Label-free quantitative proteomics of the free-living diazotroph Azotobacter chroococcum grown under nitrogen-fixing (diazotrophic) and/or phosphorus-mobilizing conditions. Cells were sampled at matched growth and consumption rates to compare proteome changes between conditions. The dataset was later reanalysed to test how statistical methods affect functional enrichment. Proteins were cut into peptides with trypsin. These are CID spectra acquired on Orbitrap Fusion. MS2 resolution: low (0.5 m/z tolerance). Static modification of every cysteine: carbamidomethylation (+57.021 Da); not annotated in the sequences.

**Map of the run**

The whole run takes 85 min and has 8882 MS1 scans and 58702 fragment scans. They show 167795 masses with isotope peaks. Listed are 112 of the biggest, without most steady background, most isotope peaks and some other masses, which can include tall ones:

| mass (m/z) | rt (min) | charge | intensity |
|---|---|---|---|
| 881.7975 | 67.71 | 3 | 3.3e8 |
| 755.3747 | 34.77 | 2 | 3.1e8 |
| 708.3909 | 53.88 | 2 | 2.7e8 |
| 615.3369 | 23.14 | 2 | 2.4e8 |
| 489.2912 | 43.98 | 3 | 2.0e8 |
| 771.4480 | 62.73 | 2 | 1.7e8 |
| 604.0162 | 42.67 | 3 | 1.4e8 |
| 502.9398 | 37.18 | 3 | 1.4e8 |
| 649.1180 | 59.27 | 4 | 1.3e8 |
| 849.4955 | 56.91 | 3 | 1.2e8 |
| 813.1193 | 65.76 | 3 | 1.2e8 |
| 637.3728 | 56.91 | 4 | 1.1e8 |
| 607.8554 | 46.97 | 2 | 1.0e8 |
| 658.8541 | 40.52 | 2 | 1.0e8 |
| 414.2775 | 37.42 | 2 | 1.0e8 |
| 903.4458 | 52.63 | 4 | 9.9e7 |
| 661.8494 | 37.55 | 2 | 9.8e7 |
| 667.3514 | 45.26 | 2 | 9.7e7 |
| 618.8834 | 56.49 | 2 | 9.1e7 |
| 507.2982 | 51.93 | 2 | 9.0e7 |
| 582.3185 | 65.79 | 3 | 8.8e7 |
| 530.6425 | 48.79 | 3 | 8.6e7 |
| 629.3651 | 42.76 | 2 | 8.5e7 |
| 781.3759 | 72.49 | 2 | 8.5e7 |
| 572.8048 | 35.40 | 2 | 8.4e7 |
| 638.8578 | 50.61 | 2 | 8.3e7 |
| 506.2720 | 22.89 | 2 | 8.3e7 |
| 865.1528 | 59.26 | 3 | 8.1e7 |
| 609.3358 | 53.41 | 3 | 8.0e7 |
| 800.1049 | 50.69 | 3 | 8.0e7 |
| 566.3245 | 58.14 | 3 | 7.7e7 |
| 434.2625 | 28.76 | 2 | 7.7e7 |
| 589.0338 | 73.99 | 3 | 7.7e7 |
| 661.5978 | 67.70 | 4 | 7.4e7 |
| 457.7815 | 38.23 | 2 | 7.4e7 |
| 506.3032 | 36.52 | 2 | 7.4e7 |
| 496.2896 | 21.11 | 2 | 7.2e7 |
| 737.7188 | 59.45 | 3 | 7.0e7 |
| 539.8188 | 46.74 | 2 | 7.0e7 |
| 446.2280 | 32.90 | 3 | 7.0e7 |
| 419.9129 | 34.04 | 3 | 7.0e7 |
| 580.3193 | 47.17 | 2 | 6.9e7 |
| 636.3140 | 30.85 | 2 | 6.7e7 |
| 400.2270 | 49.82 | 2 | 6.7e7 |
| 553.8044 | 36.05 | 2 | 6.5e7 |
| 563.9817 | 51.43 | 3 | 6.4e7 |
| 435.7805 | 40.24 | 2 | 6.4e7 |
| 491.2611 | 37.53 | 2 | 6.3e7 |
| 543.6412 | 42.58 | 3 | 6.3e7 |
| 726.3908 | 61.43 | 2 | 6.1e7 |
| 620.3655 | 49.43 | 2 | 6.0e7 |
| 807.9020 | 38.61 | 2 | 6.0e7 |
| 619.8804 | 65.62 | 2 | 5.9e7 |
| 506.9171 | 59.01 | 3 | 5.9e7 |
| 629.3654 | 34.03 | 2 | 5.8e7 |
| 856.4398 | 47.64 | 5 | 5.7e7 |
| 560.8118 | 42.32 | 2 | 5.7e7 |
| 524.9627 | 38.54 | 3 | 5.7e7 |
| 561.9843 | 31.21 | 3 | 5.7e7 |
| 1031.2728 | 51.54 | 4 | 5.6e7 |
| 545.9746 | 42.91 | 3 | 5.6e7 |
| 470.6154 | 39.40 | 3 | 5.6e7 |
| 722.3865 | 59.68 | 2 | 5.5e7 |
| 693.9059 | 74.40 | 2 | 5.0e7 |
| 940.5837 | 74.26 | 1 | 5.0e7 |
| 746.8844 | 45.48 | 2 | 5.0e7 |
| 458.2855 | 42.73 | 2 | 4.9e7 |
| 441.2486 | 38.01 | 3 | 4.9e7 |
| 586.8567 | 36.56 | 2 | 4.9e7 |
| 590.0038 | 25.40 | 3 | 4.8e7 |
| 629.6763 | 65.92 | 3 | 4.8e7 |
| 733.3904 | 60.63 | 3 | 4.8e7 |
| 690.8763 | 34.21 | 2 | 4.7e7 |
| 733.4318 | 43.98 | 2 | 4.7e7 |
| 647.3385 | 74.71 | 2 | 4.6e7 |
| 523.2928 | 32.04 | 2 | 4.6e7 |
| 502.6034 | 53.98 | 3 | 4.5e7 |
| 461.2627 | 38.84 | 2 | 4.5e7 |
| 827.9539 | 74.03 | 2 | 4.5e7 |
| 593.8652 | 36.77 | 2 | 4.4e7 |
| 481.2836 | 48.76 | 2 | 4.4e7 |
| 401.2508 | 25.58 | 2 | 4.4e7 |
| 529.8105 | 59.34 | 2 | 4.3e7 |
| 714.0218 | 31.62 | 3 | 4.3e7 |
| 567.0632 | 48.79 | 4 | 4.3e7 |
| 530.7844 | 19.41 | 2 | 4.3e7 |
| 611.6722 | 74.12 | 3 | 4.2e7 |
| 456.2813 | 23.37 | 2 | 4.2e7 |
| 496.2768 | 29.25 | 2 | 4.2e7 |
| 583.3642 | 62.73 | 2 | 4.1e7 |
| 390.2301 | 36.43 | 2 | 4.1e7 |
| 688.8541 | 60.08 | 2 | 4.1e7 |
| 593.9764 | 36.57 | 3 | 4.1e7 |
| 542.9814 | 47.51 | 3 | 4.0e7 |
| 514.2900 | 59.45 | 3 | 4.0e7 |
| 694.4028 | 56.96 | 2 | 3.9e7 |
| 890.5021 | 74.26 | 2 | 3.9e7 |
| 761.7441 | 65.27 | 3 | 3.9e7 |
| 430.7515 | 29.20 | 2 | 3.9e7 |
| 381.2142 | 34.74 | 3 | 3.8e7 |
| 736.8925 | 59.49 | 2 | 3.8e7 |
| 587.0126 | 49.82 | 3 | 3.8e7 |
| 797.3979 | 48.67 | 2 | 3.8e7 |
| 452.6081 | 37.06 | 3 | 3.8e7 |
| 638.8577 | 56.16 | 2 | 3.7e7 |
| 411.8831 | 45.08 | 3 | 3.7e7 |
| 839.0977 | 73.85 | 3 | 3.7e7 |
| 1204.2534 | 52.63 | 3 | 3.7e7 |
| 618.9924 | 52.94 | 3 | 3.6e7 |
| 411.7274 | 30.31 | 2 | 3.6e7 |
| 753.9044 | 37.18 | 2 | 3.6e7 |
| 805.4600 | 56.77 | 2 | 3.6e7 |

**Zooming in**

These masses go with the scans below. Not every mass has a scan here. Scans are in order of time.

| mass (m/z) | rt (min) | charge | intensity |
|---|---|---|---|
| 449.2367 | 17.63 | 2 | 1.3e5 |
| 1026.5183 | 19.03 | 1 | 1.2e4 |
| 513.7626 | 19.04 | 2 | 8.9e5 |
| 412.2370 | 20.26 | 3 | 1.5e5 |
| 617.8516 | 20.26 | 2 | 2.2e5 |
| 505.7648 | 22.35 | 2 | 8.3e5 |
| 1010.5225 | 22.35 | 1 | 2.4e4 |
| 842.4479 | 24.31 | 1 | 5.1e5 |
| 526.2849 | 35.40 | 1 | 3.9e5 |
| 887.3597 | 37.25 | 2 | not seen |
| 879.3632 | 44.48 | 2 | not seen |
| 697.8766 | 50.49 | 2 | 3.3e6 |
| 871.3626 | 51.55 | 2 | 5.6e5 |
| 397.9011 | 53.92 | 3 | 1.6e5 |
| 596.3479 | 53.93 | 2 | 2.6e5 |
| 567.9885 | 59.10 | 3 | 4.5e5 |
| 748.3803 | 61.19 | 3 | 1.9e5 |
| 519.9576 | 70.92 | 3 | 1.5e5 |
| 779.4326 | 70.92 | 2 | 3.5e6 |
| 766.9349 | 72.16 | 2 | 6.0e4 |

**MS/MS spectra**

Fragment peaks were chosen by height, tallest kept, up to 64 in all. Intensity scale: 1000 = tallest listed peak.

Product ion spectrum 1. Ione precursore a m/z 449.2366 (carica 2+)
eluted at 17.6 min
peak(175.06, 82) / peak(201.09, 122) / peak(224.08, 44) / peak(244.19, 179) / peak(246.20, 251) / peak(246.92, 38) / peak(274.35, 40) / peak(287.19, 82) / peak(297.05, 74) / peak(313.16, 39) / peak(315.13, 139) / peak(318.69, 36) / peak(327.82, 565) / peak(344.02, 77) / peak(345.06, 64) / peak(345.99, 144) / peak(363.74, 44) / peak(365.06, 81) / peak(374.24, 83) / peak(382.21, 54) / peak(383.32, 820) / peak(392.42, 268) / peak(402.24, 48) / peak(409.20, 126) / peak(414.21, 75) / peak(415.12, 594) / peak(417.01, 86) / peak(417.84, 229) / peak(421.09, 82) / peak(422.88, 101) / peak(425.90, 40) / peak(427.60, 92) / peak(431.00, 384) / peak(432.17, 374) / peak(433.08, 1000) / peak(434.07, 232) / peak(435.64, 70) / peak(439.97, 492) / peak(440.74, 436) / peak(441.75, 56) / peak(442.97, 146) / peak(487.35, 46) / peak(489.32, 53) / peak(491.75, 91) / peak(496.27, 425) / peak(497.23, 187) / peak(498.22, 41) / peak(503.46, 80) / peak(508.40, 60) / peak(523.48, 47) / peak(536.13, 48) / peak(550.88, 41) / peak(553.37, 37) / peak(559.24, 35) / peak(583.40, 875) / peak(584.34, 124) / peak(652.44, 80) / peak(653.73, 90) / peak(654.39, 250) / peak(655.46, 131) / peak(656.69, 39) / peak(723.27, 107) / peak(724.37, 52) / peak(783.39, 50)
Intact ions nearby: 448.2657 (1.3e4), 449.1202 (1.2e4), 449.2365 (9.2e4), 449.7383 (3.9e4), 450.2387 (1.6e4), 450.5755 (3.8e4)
Proposed sequence: GGEASLHAR
Conf.: 99%
Competing matches: nothing close
Identified fragments: y5 = 583.40, y3 = 383.32, y6++ = 327.82, prec-H2O++ = 439.97, y4 = 496.27, y7++ = 392.42, y2 = 246.20, y6 = 654.39, b3 = 244.19, b4 = 315.13, y6 isotope = 655.46, y5 isotope = 584.34, b8 = 723.27, y8++ = 421.09, y1 = 175.06, b7 = 652.44, b4-H2O = 297.05, b8 isotope = 724.37, y7 = 783.39, b5 = 402.24

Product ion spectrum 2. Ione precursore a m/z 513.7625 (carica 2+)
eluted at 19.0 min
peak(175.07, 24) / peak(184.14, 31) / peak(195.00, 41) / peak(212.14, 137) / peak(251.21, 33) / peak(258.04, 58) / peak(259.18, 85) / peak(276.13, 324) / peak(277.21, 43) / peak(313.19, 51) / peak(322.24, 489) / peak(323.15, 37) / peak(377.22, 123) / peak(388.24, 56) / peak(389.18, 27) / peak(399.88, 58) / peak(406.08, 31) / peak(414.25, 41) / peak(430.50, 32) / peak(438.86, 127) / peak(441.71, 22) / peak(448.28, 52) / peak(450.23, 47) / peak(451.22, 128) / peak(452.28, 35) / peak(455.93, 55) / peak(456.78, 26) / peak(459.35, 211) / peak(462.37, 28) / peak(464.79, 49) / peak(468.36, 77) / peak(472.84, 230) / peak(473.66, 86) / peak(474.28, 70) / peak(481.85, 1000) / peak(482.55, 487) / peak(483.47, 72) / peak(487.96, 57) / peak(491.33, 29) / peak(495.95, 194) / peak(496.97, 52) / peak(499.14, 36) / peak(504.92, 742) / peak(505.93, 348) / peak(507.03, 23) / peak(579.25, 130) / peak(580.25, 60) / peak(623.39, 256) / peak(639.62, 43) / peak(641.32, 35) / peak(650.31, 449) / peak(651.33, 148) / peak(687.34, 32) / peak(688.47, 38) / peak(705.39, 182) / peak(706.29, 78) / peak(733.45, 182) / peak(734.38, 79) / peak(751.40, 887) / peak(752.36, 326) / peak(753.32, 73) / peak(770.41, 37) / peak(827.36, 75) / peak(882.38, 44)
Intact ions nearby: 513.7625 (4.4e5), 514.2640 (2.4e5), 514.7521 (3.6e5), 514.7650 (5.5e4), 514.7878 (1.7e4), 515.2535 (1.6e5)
Proposed sequence: M[+15.9949]KTAQEFR
Conf.: 99%
Competing matches: nothing close
Identified fragments: y6 = 751.40, prec-H2O++ = 504.92, y2 = 322.24, y5 = 650.31, y6 isotope = 752.36, b2 = 276.13, b6 = 705.39, y6-H2O = 733.45, y5 isotope = 651.33, y4 = 579.25, y3 = 451.22, b3 = 377.22, b2-NH3 = 259.18, b6 isotope = 706.29, y4 isotope = 580.25, b2-H2O = 258.04, b4 = 448.28, y3 isotope = 452.28, b6-H2O = 687.34, y1 = 175.07

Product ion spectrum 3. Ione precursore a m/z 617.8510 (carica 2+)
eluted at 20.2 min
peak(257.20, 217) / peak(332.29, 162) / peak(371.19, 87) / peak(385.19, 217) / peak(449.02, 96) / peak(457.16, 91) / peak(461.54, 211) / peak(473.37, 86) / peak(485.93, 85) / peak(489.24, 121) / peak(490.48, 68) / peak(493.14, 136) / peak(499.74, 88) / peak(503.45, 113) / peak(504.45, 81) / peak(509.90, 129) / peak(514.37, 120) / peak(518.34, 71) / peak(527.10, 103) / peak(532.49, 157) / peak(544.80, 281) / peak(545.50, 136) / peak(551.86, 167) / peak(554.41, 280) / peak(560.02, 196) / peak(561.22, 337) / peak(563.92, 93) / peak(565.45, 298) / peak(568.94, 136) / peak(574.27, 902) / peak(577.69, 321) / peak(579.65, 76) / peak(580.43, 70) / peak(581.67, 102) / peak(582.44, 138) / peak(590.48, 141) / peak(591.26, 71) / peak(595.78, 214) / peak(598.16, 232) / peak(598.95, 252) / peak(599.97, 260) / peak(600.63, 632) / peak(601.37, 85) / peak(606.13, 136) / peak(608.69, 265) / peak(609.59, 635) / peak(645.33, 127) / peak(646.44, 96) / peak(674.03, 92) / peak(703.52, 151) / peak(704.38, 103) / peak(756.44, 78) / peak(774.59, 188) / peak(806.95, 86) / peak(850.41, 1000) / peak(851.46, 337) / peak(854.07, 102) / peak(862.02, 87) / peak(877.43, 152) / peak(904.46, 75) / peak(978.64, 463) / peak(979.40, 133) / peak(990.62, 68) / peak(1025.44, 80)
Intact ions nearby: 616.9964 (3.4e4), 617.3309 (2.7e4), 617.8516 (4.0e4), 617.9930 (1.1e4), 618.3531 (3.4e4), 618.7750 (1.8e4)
Proposed sequence: AGKKFLEENAK
Conf.: 99%
Competing matches: nothing close
Identified fragments: y7 = 850.41, y8 = 978.64, y7 isotope = 851.46, b3 = 257.20, b4 = 385.19, b7 = 774.59, y3 = 332.29, b5 = 532.49, y6 = 703.52, y5 = 590.48, y10++ = 582.44, b6 = 645.33, b5-H2O = 514.37, b7-H2O = 756.44

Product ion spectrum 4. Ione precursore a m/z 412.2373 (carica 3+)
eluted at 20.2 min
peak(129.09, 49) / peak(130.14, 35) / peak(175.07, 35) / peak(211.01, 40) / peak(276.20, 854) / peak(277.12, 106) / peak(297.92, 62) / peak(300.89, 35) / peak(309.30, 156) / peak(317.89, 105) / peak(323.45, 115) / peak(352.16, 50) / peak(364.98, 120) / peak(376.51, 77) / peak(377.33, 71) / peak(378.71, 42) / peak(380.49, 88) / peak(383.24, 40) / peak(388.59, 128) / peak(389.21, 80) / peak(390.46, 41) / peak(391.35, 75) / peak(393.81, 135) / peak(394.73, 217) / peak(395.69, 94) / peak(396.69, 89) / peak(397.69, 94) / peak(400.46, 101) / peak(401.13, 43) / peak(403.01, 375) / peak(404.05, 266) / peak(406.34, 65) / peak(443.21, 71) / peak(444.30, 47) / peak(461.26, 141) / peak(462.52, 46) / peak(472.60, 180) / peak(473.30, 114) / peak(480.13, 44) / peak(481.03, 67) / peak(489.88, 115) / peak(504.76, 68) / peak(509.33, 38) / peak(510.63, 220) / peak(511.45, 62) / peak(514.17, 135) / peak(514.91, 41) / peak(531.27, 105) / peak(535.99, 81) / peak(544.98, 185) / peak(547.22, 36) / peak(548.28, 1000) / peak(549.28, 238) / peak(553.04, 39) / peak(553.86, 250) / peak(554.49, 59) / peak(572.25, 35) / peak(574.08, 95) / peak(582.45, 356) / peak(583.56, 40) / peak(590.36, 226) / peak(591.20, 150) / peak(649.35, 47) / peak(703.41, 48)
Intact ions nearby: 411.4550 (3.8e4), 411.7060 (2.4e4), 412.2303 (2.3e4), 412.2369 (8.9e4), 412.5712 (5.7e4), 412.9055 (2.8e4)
Same neutral mass as scan 3, at another charge and at about the same time. The peaks in common include scan 3's y5, y6 and y10++.
Proposed sequence: AGKKFLEENAK
Conf.: 99%
Competing matches: nothing close
Identified fragments: y10++ = 582.45, y9++ = 553.86, y5 = 590.36, b10++ or y9-H2O++ = 544.98, y4 = 461.26, y8++ = 489.88, b6++ = 323.45, b10-H2O++ = 535.99, y6++ = 352.16, y6 = 703.41, b9++ = 509.33

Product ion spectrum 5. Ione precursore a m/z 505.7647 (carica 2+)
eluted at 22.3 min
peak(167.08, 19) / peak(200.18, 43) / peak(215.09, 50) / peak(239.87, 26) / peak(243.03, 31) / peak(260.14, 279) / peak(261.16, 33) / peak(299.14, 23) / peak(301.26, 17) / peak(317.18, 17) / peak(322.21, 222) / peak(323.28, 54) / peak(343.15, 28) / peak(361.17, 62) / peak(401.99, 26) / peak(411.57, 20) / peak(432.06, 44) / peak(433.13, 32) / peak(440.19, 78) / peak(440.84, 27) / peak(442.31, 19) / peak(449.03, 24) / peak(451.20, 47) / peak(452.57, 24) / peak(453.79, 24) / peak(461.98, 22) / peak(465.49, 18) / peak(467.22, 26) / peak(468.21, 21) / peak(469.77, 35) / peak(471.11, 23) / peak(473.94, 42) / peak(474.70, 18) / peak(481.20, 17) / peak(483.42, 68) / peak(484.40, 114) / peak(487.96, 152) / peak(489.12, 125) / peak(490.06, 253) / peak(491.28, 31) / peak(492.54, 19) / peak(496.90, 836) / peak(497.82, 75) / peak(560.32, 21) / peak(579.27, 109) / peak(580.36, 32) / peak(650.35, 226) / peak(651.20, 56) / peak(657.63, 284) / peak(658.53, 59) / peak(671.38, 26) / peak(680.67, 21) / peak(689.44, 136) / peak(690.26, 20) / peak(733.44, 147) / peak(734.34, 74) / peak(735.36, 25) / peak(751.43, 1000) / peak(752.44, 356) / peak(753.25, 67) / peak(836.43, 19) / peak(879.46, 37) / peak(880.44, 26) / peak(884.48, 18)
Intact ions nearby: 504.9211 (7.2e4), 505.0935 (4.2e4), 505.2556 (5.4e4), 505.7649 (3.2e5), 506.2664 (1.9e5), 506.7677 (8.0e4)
Against scan 2, this peptide measures about 16.00 Da lighter. Recurring here: that scan's y2, y3, y4, y5 and y6. Moved by the same mass: that scan's b2 to 260.14, b3 to 361.17, b6 to 689.44.
Proposed sequence: MKTAQEFR
Conf.: 99%
Competing matches: nothing close
Identified fragments: y6 = 751.43, prec-H2O++ = 496.90, y6 isotope = 752.44, b2 = 260.14, y5 = 650.35, y2 = 322.21, y6-H2O = 733.44, b6 = 689.44, y4 = 579.27, b3 = 361.17, y5 isotope = 651.20, y3 = 451.20, y7 = 879.46, y4 isotope = 580.36, b2-NH3 = 243.03, b3-H2O = 343.15, y7 isotope = 880.44, b6-H2O = 671.38, b5 = 560.32, b6 isotope = 690.26, b7 = 836.43

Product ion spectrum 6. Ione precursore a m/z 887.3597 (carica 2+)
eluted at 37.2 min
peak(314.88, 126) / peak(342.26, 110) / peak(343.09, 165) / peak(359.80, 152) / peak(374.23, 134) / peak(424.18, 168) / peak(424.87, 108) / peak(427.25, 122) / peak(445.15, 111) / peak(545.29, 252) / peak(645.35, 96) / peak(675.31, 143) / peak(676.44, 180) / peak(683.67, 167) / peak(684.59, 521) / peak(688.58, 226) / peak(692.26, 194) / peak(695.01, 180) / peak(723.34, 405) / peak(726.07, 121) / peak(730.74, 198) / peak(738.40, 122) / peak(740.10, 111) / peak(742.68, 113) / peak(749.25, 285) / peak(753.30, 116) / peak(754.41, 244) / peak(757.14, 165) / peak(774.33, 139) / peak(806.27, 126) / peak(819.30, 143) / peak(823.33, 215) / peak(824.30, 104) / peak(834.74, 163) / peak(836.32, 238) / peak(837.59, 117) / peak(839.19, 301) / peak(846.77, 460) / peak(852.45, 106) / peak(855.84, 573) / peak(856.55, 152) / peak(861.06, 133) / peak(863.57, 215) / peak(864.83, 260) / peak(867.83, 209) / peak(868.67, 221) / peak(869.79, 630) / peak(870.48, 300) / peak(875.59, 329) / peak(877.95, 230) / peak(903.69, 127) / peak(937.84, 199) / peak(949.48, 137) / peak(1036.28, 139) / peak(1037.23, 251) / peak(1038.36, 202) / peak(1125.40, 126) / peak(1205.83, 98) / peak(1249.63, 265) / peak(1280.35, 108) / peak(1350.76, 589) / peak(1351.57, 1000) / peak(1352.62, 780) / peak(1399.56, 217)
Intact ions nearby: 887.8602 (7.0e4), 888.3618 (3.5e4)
Proposed sequence: M[+15.9949]EM[+15.9949]PGCSLCMGNQAR
Conf.: 99%
Competing matches: nothing close
Identified fragments: y12 = 1350.76, y5 = 545.29, y7 = 836.32, y6 = 676.44, b3 = 424.18, y7-NH3 = 819.30, y9 = 1036.28, y8 = 949.48, y3 = 374.23, b6 = 738.40

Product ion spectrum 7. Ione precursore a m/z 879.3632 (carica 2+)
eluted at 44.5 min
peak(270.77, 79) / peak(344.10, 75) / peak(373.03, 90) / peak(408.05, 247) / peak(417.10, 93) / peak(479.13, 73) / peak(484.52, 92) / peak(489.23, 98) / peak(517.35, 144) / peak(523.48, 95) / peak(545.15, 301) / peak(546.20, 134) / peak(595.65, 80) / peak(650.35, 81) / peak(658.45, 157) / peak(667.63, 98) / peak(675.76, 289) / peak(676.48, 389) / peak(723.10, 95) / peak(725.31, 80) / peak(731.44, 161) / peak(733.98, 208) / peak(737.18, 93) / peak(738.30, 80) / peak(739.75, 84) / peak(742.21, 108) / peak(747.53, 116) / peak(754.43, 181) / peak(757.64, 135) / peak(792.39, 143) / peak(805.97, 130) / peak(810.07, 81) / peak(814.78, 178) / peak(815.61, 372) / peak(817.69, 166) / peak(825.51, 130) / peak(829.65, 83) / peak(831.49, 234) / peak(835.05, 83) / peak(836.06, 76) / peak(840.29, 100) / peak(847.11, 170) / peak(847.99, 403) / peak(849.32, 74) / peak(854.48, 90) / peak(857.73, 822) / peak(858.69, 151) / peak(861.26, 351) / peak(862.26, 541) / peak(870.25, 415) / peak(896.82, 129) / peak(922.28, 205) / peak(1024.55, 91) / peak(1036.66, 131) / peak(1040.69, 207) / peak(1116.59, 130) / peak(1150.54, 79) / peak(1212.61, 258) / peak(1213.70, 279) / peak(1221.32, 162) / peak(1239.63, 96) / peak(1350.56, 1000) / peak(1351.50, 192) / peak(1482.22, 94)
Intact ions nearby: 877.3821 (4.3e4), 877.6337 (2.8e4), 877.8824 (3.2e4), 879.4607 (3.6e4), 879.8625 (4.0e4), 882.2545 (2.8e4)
Compared with scan 6, the neutral mass is about 15.99 Da lighter. Recurring here: that scan's y5, y6, y9 and y12. Shifted by that mass: scan 6's b3 to 408.05.
Proposed sequence: M[+15.9949]EMPGCSLCMGNQAR
Conf.: 75%
Competing matches: MEM[+15.9949]PGCSLCMGNQAR, probability 15%
The peaks do not settle the modification site.
Identified fragments (first sequence): y12 = 1350.56, prec-H2O++ = 870.25, y6 = 676.48, y5 = 545.15, y12++ = 675.76, b3 = 408.05, b8 = 922.28, y12 isotope = 1351.50, y5 isotope = 546.20, y9 = 1036.66, y14++ = 805.97

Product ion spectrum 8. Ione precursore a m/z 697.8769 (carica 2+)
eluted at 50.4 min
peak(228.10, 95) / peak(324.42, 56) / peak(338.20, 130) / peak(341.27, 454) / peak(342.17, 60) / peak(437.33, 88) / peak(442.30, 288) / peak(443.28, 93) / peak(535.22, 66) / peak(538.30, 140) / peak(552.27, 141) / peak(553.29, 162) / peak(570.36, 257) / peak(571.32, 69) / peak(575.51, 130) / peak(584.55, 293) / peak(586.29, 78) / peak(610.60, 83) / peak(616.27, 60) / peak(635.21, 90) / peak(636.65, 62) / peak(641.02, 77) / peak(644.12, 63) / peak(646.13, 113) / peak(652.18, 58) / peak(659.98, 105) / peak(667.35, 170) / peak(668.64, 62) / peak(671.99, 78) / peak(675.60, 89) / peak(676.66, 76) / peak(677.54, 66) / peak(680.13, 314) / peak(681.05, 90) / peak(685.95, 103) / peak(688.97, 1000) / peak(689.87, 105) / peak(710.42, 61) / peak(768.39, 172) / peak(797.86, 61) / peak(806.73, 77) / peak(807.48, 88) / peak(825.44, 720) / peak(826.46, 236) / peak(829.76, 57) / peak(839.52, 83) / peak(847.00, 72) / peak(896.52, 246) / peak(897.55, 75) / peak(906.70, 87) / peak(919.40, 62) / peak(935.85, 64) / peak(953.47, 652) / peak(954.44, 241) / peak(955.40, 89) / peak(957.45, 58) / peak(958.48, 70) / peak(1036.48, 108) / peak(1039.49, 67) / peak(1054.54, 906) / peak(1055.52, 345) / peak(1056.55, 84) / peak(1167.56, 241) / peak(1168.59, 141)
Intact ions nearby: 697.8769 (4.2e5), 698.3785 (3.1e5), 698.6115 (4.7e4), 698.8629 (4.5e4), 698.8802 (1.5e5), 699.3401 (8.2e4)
Proposed sequence: NLLTGAGTETVYR
Conf.: 99%
Competing matches: nothing close
Identified fragments: prec-H2O++ = 688.97, y10 = 1054.54, y7 = 825.44, y9 = 953.47, b3 = 341.27, y10 isotope = 1055.52, y11++ = 584.55, b4 = 442.30, b6 = 570.36, y8 = 896.52, y11 = 1167.56, y9 isotope = 954.44, y7 isotope = 826.46, y6 = 768.39, y5 = 667.35, b6-NH3 = 553.29, b6-H2O = 552.27, y11 isotope = 1168.59, y4 = 538.30, y2 = 338.20, y11-H2O++ = 575.51, y10-H2O = 1036.48, b2 = 228.10, b4 isotope = 443.28, y3 = 437.33, y7-H2O = 807.48, b9-H2O = 839.52, y12++ = 641.02, y8 isotope = 897.55, b10 = 958.48, b6 isotope = 571.32, b11-H2O = 1039.49, b8-H2O = 710.42

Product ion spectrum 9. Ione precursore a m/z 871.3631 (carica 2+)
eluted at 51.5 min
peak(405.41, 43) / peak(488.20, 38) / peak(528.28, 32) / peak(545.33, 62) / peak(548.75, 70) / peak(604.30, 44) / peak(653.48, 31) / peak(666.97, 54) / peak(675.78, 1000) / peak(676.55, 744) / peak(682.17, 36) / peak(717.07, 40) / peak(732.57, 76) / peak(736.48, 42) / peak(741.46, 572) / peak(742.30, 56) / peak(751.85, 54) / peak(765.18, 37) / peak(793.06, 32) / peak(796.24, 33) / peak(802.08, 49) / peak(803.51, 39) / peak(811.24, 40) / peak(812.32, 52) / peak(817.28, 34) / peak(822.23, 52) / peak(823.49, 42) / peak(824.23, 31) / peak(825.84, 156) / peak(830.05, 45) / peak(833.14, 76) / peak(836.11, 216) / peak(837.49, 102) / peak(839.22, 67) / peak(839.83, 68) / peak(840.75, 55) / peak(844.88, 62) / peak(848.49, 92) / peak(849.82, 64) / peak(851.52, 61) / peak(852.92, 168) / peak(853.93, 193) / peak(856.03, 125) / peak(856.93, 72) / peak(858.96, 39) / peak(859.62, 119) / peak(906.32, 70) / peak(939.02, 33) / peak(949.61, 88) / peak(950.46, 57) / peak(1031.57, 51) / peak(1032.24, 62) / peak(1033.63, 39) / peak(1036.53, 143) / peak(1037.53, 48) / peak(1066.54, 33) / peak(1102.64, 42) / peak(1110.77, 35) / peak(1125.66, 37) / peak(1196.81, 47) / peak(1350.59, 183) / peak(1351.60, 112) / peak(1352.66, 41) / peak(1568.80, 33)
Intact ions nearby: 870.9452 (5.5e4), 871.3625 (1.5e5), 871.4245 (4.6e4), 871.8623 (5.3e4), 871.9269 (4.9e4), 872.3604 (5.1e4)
Against scan 6, the neutral mass is about 31.99 Da lighter. Recurring here: that scan's y5, y7, y8, y9 and y12.
Proposed sequence: MEMPGCSLCMGNQAR
Conf.: 99%
Competing matches: nothing close
Identified fragments: y12++ = 675.78, y13++ = 741.46, y7 = 836.11, y12 = 1350.59, y9 = 1036.53, y12 isotope = 1351.60, y8 = 949.61, b8 = 906.32, y5 = 545.33, y8 isotope = 950.46, y9 isotope = 1037.53, y4 = 488.20, b9 = 1066.54

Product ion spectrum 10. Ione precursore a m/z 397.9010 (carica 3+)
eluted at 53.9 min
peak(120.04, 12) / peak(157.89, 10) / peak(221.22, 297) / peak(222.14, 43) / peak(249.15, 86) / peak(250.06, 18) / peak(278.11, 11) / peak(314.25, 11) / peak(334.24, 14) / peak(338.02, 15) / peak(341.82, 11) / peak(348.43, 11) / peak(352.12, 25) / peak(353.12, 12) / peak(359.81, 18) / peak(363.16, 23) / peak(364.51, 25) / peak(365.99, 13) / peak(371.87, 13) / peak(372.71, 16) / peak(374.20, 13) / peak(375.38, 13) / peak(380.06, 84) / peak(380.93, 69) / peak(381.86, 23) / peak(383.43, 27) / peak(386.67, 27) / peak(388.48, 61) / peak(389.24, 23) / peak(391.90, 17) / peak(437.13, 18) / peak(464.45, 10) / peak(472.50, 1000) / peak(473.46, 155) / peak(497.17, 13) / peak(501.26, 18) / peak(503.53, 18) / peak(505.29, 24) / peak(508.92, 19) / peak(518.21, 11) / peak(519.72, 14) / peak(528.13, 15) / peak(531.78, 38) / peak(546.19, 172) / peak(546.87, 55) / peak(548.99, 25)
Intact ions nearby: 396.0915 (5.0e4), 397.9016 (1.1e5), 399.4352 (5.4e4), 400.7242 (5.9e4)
Proposed sequence: TFAEVLDRIK
Conf.: 85%
Competing matches: nothing close
Identified fragments: y8++ = 472.50, a2 = 221.22, y9++ = 546.19, b2 = 249.15

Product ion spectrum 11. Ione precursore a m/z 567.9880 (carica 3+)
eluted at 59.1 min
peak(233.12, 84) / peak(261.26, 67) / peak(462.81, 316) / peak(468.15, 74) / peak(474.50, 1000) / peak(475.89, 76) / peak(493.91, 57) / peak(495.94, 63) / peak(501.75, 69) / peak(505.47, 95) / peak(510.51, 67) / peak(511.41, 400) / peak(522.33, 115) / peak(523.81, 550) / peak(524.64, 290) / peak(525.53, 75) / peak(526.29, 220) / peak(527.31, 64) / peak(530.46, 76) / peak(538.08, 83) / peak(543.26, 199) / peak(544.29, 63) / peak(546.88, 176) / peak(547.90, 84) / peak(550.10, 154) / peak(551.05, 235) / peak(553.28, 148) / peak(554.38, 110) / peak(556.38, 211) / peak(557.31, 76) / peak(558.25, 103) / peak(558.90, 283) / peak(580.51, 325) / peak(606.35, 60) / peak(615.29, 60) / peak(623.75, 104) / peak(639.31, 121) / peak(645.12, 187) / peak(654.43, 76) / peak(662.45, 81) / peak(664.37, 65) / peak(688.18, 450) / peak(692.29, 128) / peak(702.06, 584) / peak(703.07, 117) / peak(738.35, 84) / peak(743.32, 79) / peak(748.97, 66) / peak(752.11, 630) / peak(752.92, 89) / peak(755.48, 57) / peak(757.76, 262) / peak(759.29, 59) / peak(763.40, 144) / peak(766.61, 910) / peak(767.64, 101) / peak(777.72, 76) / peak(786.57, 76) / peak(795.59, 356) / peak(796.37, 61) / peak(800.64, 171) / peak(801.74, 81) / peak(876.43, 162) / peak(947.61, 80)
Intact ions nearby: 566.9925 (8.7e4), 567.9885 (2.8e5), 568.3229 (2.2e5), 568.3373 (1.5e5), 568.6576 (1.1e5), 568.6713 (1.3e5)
Proposed sequence: GIENELVPSAGLPLHR
Conf.: 99%
Competing matches: nothing close
Identified fragments: y9++ = 474.50, y14++ = 766.61, y13++ = 702.06, y10++ = 523.81, y14+++ = 511.41, y11++ = 580.51, b5 = 543.26, y12++ = 645.12, y7 = 763.40, y6 = 692.29, b13++ or b6-NH3 = 639.31, y4 = 522.33, b7-NH3 = 738.35, y9 = 947.61, b5 isotope = 544.29

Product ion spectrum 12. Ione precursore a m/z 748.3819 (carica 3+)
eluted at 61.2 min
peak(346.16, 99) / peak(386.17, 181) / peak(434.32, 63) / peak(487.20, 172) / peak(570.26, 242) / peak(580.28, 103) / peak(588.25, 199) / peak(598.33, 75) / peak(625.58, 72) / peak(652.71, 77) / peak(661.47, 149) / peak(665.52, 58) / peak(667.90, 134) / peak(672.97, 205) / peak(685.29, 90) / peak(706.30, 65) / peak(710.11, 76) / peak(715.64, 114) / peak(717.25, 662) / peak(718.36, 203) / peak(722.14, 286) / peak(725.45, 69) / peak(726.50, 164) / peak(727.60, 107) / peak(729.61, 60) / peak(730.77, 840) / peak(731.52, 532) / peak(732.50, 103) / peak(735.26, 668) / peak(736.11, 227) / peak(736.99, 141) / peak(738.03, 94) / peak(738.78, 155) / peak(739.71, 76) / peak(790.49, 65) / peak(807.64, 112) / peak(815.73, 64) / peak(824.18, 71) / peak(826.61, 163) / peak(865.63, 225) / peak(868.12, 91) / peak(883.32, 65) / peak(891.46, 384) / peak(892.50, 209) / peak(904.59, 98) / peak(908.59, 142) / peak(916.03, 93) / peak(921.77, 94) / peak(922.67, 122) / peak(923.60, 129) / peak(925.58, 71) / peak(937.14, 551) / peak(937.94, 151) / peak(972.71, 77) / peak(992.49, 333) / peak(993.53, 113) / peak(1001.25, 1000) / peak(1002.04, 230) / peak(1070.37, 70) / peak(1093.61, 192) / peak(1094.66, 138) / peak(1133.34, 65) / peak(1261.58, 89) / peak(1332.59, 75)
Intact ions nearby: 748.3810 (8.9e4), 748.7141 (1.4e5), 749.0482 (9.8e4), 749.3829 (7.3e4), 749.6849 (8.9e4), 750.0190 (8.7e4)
Proposed sequence: LEGAGSDIGVFSDEQIEAIHR
Conf.: 90%
Competing matches: nothing close
Identified fragments: y19++ = 1001.25, y17++ = 937.14, y11++ = 672.97, y9-NH3 = 1093.61, y16++ = 908.59, y9-NH3 isotope = 1094.66, y19+++ = 667.90, y14++ = 807.64, y18++ = 972.71, b8-H2O = 725.45

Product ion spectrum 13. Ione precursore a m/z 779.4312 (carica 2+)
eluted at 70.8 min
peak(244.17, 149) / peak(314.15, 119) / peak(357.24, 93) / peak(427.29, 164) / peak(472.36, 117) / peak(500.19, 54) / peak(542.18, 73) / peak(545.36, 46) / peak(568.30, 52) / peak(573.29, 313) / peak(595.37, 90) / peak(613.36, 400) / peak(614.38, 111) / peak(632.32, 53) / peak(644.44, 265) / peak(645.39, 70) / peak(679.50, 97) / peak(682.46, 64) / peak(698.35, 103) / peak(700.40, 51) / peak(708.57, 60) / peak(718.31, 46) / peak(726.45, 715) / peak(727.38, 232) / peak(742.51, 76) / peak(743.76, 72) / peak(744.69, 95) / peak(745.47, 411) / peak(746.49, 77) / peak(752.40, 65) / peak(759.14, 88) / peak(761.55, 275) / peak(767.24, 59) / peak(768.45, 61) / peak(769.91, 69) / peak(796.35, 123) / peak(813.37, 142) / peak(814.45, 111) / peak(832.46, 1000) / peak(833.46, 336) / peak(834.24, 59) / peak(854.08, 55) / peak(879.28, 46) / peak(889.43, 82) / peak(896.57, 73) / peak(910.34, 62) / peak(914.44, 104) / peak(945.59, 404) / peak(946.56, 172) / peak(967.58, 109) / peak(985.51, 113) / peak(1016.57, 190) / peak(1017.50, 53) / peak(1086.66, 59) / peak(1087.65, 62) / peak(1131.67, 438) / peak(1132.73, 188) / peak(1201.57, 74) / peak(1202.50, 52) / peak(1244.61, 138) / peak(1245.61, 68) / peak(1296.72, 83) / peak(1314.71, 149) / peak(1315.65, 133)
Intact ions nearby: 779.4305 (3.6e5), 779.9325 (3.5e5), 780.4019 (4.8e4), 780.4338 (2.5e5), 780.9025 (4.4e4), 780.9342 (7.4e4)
Proposed sequence: AELIDAISTATDLPK
Conf.: 99%
Competing matches: nothing close
Identified fragments: y8 = 832.46, b7 = 726.45, y11 = 1131.67, y7 = 745.47, y9 = 945.59, b6 = 613.36, y8 isotope = 833.46, y5 = 573.29, y6 = 644.44, b7 isotope = 727.38, y10 = 1016.57, y11 isotope = 1132.73, y9 isotope = 946.56, b4 = 427.29, y2 = 244.17, b13 = 1314.71, b8 = 813.37, y12 = 1244.61, b13 isotope = 1315.65, b3 = 314.15, y4 = 472.36, b10 = 985.51, b6 isotope = 614.38, b10-H2O = 967.58, b9 = 914.44, y13++ = 679.50, y3 = 357.24, b6-H2O = 595.37, b13-H2O = 1296.72, y7 isotope = 746.49, b12 = 1201.57, b5 = 542.18, b9-H2O = 896.57, y6 isotope = 645.39, y12 isotope = 1245.61, b7-H2O = 708.57, b11 = 1086.66, y10 isotope = 1017.50, b12 isotope = 1202.50

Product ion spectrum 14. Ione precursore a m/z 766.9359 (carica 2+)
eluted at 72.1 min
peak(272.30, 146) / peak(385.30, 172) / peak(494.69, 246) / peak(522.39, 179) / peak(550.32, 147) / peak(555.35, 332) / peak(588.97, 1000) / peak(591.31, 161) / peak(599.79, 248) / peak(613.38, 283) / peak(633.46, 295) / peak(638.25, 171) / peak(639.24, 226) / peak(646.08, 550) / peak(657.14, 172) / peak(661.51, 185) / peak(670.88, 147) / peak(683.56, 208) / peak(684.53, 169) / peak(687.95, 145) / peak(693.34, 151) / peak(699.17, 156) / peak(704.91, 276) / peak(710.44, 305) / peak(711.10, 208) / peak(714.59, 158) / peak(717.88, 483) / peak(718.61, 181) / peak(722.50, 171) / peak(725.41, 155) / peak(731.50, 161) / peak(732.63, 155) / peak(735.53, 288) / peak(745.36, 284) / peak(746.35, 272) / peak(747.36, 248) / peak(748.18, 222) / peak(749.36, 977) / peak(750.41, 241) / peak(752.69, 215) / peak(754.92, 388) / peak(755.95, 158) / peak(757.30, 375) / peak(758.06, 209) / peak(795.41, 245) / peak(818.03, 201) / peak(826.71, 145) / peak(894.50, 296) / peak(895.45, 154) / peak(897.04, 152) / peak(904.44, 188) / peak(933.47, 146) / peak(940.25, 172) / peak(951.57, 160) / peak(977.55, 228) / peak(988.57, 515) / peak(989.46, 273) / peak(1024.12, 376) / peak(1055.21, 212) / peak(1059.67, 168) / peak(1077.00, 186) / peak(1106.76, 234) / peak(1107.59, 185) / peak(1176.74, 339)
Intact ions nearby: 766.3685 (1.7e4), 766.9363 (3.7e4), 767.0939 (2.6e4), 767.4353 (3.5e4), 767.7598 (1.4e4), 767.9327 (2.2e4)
Proposed sequence: LENPQGPLADLLPR
Conf.: 99%
Competing matches: nothing close
Identified fragments: y11++ = 588.97, y12++ = 646.08, y11 = 1176.74, y13++ = 710.44, y8 = 894.50, y5 = 613.38, b6 = 639.24, y3 = 385.30, y9 = 951.57, y8 isotope = 895.45, y2 = 272.30

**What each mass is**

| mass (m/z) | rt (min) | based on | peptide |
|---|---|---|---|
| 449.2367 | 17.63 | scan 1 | GGEASLHAR |
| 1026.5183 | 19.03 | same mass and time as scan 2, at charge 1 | M[+15.9949]KTAQEFR |
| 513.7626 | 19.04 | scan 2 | M[+15.9949]KTAQEFR |
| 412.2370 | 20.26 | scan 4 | AGKKFLEENAK |
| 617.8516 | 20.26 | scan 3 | AGKKFLEENAK |
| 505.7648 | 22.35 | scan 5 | MKTAQEFR |
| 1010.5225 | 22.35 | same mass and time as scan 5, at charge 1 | MKTAQEFR |
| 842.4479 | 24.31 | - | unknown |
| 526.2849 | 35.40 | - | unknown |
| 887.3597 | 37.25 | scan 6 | M[+15.9949]EM[+15.9949]PGCSLCMGNQAR |
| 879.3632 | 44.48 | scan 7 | M[+15.9949]EMPGCSLCMGNQAR (site uncertain) |
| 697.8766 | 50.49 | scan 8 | NLLTGAGTETVYR |
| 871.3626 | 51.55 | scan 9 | MEMPGCSLCMGNQAR |
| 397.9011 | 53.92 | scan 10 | TFAEVLDRIK |
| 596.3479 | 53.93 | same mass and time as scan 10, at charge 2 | TFAEVLDRIK |
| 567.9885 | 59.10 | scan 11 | GIENELVPSAGLPLHR |
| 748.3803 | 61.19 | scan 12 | LEGAGSDIGVFSDEQIEAIHR |
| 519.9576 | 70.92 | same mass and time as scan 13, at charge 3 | AELIDAISTATDLPK |
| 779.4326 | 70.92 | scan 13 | AELIDAISTATDLPK |
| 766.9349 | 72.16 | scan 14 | LENPQGPLADLLPR |